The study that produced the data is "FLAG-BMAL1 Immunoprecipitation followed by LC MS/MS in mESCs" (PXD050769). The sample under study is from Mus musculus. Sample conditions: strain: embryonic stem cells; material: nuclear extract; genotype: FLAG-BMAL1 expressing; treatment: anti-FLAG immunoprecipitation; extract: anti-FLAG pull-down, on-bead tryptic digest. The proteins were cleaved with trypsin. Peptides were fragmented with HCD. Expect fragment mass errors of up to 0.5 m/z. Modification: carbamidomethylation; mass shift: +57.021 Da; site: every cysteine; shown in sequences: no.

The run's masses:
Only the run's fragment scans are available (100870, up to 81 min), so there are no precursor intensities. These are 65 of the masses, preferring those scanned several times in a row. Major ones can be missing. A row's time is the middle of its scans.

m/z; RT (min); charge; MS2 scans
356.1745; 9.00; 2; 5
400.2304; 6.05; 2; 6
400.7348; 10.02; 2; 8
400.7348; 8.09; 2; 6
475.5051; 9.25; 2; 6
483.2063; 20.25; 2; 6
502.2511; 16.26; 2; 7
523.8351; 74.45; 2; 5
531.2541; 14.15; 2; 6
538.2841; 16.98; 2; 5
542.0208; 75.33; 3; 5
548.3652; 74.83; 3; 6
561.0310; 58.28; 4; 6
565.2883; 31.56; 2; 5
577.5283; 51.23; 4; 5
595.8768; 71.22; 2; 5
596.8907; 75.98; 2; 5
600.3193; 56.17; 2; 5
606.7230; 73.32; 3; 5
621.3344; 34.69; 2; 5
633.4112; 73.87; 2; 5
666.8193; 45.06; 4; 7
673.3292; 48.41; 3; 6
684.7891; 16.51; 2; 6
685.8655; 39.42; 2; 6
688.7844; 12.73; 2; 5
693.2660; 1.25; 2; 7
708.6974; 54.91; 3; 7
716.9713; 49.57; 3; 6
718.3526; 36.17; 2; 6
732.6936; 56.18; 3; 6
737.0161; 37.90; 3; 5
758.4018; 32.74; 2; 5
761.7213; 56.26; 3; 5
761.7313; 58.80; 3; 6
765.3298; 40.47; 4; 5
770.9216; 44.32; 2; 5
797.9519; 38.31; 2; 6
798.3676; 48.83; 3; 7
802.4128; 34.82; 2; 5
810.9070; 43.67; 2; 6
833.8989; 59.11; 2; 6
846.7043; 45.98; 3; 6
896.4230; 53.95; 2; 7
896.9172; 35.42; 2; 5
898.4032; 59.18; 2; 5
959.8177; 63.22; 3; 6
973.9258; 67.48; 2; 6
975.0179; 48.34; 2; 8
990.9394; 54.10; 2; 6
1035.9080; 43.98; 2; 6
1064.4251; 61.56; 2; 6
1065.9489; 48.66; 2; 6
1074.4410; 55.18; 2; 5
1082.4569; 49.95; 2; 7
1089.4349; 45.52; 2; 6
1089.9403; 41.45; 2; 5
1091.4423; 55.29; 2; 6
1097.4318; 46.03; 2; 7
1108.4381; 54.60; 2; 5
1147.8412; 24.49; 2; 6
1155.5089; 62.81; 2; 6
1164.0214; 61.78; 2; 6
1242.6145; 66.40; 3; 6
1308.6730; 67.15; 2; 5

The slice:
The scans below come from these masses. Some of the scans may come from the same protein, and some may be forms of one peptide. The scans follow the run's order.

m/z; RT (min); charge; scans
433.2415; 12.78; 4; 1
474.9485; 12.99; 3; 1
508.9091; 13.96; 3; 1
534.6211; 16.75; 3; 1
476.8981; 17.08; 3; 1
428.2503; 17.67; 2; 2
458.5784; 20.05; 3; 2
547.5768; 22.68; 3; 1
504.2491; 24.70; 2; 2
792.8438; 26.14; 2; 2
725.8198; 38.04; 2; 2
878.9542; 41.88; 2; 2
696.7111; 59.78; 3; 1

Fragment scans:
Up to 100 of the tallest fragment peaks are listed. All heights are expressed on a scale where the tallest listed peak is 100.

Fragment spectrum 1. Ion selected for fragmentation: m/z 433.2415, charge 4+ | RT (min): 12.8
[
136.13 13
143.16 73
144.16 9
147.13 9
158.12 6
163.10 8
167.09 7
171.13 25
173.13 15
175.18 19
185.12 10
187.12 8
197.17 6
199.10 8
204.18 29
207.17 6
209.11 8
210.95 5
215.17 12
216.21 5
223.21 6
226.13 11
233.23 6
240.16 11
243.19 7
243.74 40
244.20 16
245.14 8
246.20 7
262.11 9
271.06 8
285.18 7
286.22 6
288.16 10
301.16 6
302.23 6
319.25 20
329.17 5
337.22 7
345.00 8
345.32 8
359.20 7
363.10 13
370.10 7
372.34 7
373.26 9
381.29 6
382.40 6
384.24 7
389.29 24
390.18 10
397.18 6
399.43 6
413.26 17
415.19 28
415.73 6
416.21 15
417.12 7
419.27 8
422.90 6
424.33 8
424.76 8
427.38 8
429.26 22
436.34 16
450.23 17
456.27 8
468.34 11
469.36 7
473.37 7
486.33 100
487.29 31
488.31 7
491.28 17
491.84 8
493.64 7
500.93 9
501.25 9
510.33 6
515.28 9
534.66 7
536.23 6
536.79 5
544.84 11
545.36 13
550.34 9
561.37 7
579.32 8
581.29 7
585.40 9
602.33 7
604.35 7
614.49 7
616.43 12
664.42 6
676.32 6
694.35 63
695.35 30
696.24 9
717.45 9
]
Peak annotations: 175.18 is y1; 215.17 is a2; 226.13 is b2-NH3; 243.19 is b2; 243.74 is y4++; 288.16 is y2; 389.29 is y3; 436.34 is y8++; 468.34 is y4-H2O; 473.37 is b4; 486.33 is y4; 487.29 is y4 M+1; 500.93 is y9++; 602.33 is b5
Candidate: KNETEKESGLKPTLR - 99%
Protein: Zinc finger protein 106 (Znf106, O88466)

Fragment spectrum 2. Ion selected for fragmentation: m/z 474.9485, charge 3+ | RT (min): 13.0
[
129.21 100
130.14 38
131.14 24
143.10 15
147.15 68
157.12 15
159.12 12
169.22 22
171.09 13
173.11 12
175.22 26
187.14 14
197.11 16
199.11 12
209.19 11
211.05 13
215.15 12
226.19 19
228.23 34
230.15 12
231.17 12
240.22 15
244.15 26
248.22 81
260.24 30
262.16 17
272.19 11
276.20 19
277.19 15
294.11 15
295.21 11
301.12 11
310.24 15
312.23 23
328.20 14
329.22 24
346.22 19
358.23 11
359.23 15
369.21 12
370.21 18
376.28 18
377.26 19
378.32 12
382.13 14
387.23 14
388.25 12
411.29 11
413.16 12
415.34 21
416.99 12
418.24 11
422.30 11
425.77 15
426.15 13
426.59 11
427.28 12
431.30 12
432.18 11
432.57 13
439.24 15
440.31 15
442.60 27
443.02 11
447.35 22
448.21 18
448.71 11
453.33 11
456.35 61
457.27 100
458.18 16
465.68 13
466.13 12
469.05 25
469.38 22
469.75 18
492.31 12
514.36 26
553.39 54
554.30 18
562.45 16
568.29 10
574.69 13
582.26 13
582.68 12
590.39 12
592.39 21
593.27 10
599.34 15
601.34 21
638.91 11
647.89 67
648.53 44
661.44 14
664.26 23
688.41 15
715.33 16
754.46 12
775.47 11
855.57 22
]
Peak annotations: 129.21 is y1-H2O; 147.15 is y1; 209.19 is b2-NH3; 226.19 is b2; 260.24 is y2; 359.23 is y3; 422.30 is b4-H2O; 456.35 is y4; 492.31 is y9++; 553.39 is y5; 554.30 is y5 M+1; 568.29 is b5; 599.34 is y11++; 638.91 is b12++ or y12-H2O++; 647.89 is y12++; 754.46 is y7; 855.57 is y8
Candidate: KPVDKTSNPPVIK - 99%
Protein: Zinc finger protein 106 (Znf106, O88466)

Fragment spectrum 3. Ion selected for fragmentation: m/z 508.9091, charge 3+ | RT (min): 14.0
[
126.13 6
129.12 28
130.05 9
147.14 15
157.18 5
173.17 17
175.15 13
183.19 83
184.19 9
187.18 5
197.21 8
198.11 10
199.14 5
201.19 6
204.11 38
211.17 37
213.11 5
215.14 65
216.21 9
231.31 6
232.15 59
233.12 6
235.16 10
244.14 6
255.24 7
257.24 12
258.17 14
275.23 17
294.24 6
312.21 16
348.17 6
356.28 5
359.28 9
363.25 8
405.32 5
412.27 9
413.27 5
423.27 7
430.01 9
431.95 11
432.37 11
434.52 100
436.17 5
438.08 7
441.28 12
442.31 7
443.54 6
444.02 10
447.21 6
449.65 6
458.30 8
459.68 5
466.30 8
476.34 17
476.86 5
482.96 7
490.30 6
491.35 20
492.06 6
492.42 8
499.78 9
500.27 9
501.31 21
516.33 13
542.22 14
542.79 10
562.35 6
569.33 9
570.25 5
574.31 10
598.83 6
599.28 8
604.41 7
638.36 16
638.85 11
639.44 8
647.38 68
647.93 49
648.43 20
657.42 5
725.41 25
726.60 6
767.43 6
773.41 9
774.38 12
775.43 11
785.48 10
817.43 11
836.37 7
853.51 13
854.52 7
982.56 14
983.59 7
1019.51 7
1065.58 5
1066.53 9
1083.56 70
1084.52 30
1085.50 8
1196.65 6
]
Peak annotations: 129.12 is y1-H2O; 147.14 is y1; 204.11 is a2; 232.15 is b2; 255.24 is y4++; 257.24 is y2-H2O; 258.17 is y2-NH3; 275.23 is y2; 363.25 is y6++; 412.27 is y3; 431.95 is y11+++; 491.35 is y4-H2O; 499.78 is b9-H2O++; 542.22 is y9++; 598.83 is y10++; 638.36 is y5; 647.38 is y11++; 725.41 is y6; 726.60 is y6 M+1; 853.51 is y7; 854.52 is y7 M+1; 982.56 is y8; 983.59 is y8 M+1; 1065.58 is y9-H2O; 1066.53 is y9-NH3; 1083.56 is y9; 1084.52 is y9 M+1; 1196.65 is y10
Candidate: ACPITEQSEPHQK - 99%
Protein: a variant or close relative of Zinc finger protein 106 (Znf106, O88466)

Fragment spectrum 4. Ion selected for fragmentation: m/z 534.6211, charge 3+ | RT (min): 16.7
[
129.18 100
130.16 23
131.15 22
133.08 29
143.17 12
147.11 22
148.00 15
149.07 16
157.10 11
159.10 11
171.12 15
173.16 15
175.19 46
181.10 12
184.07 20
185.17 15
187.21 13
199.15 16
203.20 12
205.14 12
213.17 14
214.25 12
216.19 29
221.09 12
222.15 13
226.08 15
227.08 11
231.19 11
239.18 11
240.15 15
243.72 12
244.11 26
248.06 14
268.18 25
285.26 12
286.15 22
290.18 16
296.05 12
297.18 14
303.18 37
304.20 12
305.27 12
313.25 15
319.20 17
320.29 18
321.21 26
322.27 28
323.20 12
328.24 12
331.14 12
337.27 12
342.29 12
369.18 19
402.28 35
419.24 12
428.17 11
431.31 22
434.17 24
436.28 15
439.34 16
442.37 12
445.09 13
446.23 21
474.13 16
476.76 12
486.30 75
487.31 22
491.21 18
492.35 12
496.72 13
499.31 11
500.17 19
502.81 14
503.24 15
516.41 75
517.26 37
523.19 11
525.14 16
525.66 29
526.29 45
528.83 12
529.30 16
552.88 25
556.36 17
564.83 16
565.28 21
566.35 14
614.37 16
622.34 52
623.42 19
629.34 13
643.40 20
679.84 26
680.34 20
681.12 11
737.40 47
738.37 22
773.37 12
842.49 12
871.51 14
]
Compared with scan 1, this peptide measures about 128.10 Da lighter. Recurring here: that scan's y1, y4 and y8++. Moved by the same mass: that scan's b5 to 474.13 (b4 here).
Peak annotations: 175.19 is y1; 244.11 is b2; 436.28 is y8++; 474.13 is b4; 486.30 is y4; 487.31 is y4 M+1; 564.83 is y10++; 614.37 is y5; 629.34 is y11++; 871.51 is y8
Candidate: NETEKESGLKPTLR - 90%
Protein: Zinc finger protein 106 (Znf106, O88466)

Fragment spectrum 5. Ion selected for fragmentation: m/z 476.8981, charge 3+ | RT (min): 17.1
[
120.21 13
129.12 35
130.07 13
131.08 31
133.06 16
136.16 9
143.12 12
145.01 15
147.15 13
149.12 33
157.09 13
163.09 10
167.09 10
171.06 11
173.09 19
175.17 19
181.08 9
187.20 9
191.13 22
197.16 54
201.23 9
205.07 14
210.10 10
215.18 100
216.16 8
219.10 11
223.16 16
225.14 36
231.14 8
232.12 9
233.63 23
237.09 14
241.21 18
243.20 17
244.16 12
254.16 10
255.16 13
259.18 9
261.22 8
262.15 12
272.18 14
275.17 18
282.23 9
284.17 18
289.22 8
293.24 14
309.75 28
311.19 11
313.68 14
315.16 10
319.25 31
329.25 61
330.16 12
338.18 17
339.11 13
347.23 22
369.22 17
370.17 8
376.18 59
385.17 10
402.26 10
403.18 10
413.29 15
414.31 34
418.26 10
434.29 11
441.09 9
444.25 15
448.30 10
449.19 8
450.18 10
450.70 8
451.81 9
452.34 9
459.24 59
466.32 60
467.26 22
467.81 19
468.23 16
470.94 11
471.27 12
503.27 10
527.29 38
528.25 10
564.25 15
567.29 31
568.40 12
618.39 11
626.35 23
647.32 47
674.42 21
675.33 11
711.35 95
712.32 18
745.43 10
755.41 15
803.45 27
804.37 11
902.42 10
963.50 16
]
Peak annotations: 120.21 is immonium F; 129.12 is a1; 143.12 is b2++; 175.17 is y1; 272.18 is y2; 311.19 is y3-H2O; 313.68 is y5++; 329.25 is y3; 402.26 is b6++; 414.31 is b3; 448.30 is y4-H2O; 451.81 is y7++; 466.32 is y4; 467.26 is y4 M+1; 527.29 is b4; 528.25 is b4 M+1; 626.35 is y5; 674.42 is b5; 675.33 is b5 M+1; 755.41 is y6; 803.45 is b6; 804.37 is b6 M+1; 902.42 is y7; 963.50 is b7
Candidate: RQEIFECHGPR - 99%
Protein: Zinc finger protein 106 (Znf106, O88466)

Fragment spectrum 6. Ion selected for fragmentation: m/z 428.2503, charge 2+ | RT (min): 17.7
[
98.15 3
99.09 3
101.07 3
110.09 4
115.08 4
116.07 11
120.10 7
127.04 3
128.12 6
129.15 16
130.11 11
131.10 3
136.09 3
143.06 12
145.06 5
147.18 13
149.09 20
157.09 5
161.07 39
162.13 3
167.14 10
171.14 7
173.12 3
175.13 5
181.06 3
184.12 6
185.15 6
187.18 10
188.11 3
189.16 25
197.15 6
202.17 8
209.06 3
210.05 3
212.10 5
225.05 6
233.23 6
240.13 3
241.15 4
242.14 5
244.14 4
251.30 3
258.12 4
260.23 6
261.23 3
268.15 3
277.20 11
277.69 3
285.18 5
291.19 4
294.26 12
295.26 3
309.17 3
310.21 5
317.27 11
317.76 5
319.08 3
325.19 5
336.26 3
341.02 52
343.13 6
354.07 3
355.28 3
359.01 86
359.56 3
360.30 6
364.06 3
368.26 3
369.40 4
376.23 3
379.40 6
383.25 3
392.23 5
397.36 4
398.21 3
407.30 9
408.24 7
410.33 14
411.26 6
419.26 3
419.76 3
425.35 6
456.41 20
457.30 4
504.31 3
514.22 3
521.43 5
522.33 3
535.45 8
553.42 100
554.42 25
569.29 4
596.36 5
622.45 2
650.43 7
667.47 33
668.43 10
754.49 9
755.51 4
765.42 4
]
Relative to scan 2, this peptide measures about 567.34 Da lighter. Recurring here: that scan's y1, y2, y4, y5 and y7.
Peak annotations: 129.15 is y1-H2O; 147.18 is y1; 161.07 is a2; 171.14 is b2-H2O; 189.16 is b2; 260.23 is y2; 277.20 is y5++; 285.18 is b3-H2O; 383.25 is b4-NH3; 456.41 is y4; 457.30 is y4 M+1; 553.42 is y5; 554.42 is y5 M+1; 596.36 is b6; 650.43 is y6-NH3; 667.47 is y6; 668.43 is y6 M+1; 754.49 is y7; 755.51 is y7 M+1
Candidate: TSNPPVIK - 99%
Protein: Zinc finger protein 106 (Znf106, O88466)

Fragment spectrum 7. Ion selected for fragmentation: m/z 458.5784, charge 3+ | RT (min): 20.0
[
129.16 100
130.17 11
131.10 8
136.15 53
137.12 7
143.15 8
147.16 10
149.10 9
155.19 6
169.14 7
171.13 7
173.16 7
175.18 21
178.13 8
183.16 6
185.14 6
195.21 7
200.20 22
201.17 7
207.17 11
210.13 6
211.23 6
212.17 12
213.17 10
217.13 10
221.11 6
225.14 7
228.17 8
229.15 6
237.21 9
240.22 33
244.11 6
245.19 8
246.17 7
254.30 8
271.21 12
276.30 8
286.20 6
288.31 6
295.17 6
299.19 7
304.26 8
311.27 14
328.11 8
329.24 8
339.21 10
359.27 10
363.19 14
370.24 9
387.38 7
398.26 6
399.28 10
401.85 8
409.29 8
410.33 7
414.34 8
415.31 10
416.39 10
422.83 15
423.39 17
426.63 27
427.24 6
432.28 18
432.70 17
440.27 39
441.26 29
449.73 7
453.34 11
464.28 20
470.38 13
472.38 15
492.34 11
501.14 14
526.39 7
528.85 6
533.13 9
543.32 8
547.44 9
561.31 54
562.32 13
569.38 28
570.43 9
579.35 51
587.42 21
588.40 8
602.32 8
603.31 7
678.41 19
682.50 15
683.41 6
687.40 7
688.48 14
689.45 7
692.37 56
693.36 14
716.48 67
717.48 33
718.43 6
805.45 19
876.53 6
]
Peak annotations: 175.18 is y1; 183.16 is b2-NH3; 200.20 is b2; 286.20 is y2-H2O; 304.26 is y2; 311.27 is b3-NH3; 399.28 is b4; 414.34 is y3-H2O; 432.28 is y3; 470.38 is b5; 543.32 is y4-H2O; 561.31 is y4; 562.32 is y4 M+1; 569.38 is b6; 570.43 is b6 M+1; 682.50 is b7; 683.41 is b7 M+1; 692.37 is y5; 693.36 is y5 M+1; 805.45 is y6
Candidate: AKQAAVLMEQER - 99%
Protein: Splicing factor 3B subunit 2 (Sf3b2, Q3UJB0)

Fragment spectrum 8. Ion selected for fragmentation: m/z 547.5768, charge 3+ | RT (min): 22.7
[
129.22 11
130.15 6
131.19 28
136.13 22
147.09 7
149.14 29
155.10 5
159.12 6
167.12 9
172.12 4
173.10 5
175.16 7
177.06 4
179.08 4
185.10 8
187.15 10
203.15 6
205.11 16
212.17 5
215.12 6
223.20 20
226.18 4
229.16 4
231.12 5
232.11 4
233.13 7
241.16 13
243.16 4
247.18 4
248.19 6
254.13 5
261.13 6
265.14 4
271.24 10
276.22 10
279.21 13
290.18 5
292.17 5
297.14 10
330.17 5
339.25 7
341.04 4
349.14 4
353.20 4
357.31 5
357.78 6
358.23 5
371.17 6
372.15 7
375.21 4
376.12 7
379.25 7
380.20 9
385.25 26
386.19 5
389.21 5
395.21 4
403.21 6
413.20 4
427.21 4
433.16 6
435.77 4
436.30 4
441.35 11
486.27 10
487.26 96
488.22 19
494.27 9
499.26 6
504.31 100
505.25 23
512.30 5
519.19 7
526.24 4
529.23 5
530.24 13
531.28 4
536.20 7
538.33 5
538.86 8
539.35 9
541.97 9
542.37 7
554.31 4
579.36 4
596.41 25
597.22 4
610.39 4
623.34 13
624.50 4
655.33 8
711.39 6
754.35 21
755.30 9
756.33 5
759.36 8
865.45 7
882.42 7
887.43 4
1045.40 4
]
Peak annotations: 129.22 is y1-H2O; 136.13 is immonium Y; 147.09 is y1; 248.19 is y2; 271.24 is b2; 357.31 is a3; 379.25 is y3; 380.20 is b6++; 385.25 is b3; 386.19 is b3 M+1; 494.27 is y4; 541.97 is p-H2O+++; 579.36 is b5-NH3; 596.41 is b5; 597.22 is b5 M+1; 623.34 is y5; 624.50 is y5 M+1; 754.35 is y6; 755.30 is y6 M+1; 759.36 is b6; 882.42 is y7; 887.43 is b7; 1045.40 is y8
Candidate: NRNPNYQMEDMTK - 99%
Protein: Zinc finger protein 106 (Znf106, O88466)

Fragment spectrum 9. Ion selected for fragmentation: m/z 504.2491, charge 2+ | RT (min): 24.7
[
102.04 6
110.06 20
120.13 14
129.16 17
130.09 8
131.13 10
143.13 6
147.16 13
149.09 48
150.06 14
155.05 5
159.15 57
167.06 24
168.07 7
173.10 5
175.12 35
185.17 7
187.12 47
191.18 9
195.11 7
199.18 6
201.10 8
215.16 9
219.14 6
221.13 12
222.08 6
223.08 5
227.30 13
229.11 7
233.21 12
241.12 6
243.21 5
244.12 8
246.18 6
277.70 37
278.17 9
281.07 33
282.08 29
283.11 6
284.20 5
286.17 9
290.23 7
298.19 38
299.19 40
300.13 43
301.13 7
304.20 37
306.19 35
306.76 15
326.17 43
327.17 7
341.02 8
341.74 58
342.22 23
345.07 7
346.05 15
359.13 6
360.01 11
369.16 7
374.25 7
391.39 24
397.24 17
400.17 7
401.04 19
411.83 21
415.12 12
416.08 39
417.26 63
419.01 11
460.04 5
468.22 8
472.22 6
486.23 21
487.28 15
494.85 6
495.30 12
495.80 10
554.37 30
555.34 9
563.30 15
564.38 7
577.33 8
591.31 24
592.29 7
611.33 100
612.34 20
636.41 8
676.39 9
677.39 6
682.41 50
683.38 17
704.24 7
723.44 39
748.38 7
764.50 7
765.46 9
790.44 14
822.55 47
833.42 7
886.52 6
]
Peak annotations: 110.06 is immonium H; 175.12 is y1; 199.18 is a2; 277.70 is y4++; 286.17 is y2-H2O; 298.19 is a3; 304.20 is y2; 306.19 is y5++; 326.17 is b3; 341.74 is y6++; 391.39 is y7++; 397.24 is b4; 400.17 is y3-NH3; 417.26 is y3; 495.30 is p-H2O++; 554.37 is y4; 555.34 is y4 M+1; 563.30 is a6; 591.31 is b6; 592.29 is b6 M+1; 611.33 is y5; 612.34 is y5 M+1; 676.39 is a7; 682.41 is y6; 683.38 is y6 M+1; 764.50 is y7-NH3; 833.42 is b8
Candidate: (-17.03)-QDVAGHIER - 99%
Protein: Zinc finger protein 106 (Znf106, O88466)

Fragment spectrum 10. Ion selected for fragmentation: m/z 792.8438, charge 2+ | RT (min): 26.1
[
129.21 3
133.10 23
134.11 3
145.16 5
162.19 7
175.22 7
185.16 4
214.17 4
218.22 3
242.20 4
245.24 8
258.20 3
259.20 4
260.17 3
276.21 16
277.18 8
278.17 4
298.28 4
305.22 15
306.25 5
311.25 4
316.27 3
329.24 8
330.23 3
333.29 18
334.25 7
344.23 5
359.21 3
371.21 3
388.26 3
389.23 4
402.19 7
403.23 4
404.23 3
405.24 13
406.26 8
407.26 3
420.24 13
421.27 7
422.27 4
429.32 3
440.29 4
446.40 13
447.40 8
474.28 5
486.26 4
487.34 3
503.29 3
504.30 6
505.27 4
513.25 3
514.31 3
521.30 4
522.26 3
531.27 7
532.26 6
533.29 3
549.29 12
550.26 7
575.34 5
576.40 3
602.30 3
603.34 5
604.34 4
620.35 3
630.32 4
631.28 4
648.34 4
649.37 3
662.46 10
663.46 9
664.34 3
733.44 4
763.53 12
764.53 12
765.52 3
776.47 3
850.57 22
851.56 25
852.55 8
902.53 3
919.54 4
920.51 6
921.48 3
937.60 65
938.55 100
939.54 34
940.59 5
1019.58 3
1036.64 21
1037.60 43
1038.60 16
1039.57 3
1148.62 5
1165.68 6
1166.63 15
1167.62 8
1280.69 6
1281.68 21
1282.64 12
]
Peak annotations: 145.16 is b2; 175.22 is y1; 276.21 is y2; 305.22 is b3; 316.27 is y3-NH3; 333.29 is y3; 402.19 is b4-H2O; 420.24 is b4; 429.32 is y4-NH3; 446.40 is y4; 521.30 is a5; 531.27 is b5-H2O; 549.29 is b5; 575.34 is y5; 620.35 is a6; 630.32 is b6-H2O; 648.34 is b6; 662.46 is y6; 763.53 is y7; 850.57 is y8; 919.54 is y9-H2O; 920.51 is y9-NH3; 921.48 is y9-NH3 M+1; 937.60 is y9; 1019.58 is y10-NH3; 1036.64 is y10; 1148.62 is y11-NH3; 1165.68 is y11; 1280.69 is y12; 1281.68 is a13
Candidate: SGCDEVSSTSELGTR - 99%
Protein: Zinc finger protein 106 (Znf106, O88466)

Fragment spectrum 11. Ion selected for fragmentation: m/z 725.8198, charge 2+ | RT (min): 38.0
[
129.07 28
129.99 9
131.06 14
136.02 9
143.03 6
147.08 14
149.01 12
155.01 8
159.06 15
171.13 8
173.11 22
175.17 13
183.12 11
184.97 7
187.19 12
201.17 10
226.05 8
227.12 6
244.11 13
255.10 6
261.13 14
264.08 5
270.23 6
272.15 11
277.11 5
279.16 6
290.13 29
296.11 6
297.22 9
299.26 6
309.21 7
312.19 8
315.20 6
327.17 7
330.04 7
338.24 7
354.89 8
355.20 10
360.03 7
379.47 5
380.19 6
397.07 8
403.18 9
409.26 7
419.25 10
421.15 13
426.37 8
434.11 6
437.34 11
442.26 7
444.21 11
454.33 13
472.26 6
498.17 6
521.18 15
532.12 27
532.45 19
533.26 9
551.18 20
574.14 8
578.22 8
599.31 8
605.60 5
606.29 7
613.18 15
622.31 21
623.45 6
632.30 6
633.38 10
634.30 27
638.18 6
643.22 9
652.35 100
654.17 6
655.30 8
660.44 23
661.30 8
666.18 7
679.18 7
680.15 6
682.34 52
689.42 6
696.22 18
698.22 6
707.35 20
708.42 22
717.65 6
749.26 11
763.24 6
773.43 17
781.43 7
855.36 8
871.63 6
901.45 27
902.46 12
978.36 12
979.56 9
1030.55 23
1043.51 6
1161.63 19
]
Peak annotations: 175.17 is y1; 272.15 is y2-H2O or b2-H2O; 290.13 is b2 or y2; 403.18 is b3-H2O; 419.25 is y3; 421.15 is b3; 532.45 is y4; 652.35 is y10-H2O++; 660.44 is y5; 661.30 is y5 M+1; 773.43 is y6; 901.45 is y7; 902.46 is y7 M+1; 1030.55 is y8; 1161.63 is y9
Candidate: ECMEQLQLEDR - 99%
Protein: Zinc finger protein 106 (Znf106, O88466)

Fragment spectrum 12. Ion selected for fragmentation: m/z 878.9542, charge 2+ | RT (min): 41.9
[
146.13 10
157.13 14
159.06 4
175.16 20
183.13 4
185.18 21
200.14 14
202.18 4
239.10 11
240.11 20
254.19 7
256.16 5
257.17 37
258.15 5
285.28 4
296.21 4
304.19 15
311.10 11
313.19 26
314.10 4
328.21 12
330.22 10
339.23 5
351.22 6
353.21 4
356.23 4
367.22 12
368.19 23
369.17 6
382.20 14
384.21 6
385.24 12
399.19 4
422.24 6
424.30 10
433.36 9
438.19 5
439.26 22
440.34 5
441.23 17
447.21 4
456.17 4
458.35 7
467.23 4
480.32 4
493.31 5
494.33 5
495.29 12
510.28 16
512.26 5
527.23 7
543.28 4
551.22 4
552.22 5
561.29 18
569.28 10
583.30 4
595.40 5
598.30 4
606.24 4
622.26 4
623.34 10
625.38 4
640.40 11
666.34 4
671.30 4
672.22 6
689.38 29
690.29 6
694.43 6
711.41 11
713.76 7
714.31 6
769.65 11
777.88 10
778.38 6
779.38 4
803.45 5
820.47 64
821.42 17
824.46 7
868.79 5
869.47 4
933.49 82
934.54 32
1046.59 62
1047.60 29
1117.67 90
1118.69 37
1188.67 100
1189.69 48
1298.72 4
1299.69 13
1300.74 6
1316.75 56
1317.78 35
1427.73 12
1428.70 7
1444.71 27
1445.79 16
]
Peak annotations: 157.13 is y1-H2O or a2; 175.16 is y1; 185.18 is b2; 285.28 is a3; 296.21 is b3-NH3; 304.19 is y2; 313.19 is b3; 424.30 is b4-NH3; 433.36 is y3; 441.23 is b4; 467.23 is y7++; 543.28 is y4-H2O; 561.29 is y4; 569.28 is b5; 623.34 is b6-NH3; 640.40 is b6; 671.30 is y5-H2O; 689.38 is y5; 690.29 is y5 M+1; 694.43 is b7-NH3; 711.41 is b7; 803.45 is y6-NH3; 820.47 is y6; 821.42 is y6 M+1; 824.46 is b8; 933.49 is y7; 934.54 is y7 M+1; 1046.59 is y8; 1047.60 is y8 M+1; 1117.67 is y9; 1118.69 is y9 M+1; 1188.67 is y10; 1189.69 is y10 M+1; 1298.72 is y11-H2O; 1299.69 is y11-NH3; 1300.74 is y11-NH3 M+1; 1316.75 is y11; 1317.78 is y11 M+1; 1427.73 is y12-NH3; 1428.70 is y12-NH3 M+1; 1444.71 is y12; 1445.79 is y12 M+1
Candidate: LAQQQAALLMQQEER - 99%
Protein: Splicing factor 3B subunit 2 (Sf3b2, Q3UJB0)

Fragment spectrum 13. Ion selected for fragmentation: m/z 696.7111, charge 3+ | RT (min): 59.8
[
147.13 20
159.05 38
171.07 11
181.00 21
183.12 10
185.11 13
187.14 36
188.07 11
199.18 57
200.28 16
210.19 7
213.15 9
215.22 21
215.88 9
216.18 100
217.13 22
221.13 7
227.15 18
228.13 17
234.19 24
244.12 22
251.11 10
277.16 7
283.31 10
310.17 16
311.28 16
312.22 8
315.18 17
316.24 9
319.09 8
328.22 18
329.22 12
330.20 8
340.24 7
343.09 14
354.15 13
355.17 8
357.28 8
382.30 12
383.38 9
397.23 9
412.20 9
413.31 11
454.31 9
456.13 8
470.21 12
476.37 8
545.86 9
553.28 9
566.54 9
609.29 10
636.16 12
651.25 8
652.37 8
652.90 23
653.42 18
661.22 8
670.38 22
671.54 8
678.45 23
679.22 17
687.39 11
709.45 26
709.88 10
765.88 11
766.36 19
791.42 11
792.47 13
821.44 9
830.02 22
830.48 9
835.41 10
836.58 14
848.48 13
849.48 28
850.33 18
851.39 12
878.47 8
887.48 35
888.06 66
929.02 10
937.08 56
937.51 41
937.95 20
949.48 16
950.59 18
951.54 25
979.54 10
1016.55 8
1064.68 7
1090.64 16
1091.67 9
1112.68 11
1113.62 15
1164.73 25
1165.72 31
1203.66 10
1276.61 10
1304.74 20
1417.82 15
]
Peak annotations: 147.13 is y1; 199.18 is b2-NH3; 216.18 is b2; 234.19 is y2; 315.18 is b3; 412.20 is b4-H2O; 476.37 is y4; 545.86 is y9++; 652.90 is y11++; 709.45 is y12++; 765.88 is y13++; 830.02 is y14++; 878.47 is y15-H2O++; 887.48 is y15++; 937.08 is y16++; 1090.64 is y9; 1091.67 is y9 M+1; 1203.66 is y10; 1304.74 is y11; 1417.82 is y12
Candidate: SQVDQLLTISLREEELSK - 99%
Protein: Zinc finger protein 106 (Znf106, O88466)

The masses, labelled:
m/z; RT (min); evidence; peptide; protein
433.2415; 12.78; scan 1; KNETEKESGLKPTLR; Znf106
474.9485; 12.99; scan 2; KPVDKTSNPPVIK; Znf106
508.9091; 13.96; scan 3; ACPITEQSEPHQK; a variant or close relative of Znf106
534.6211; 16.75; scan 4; NETEKESGLKPTLR; Znf106
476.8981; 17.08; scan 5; RQEIFECHGPR; Znf106
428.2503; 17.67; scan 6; TSNPPVIK; Znf106
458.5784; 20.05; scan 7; AKQAAVLMEQER; Sf3b2
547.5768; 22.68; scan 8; NRNPNYQMEDMTK; Znf106
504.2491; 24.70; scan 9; (-17.03)-QDVAGHIER; Znf106
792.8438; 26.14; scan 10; SGCDEVSSTSELGTR; Znf106
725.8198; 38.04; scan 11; ECMEQLQLEDR; Znf106
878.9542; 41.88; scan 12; LAQQQAALLMQQEER; Sf3b2
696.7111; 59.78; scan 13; SQVDQLLTISLREEELSK; Znf106

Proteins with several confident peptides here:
- Scans 1, 2, 3, 4, 5, 6, 8, 9, 10, 11 and 13: 11 peptides of Zinc finger protein 106 (Znf106, O88466) or of its close relatives.
- Scans 7 and 12: 2 peptides of Splicing factor 3B subunit 2 (Sf3b2, Q3UJB0). These scans cover residues 149-175 of its 878 residues.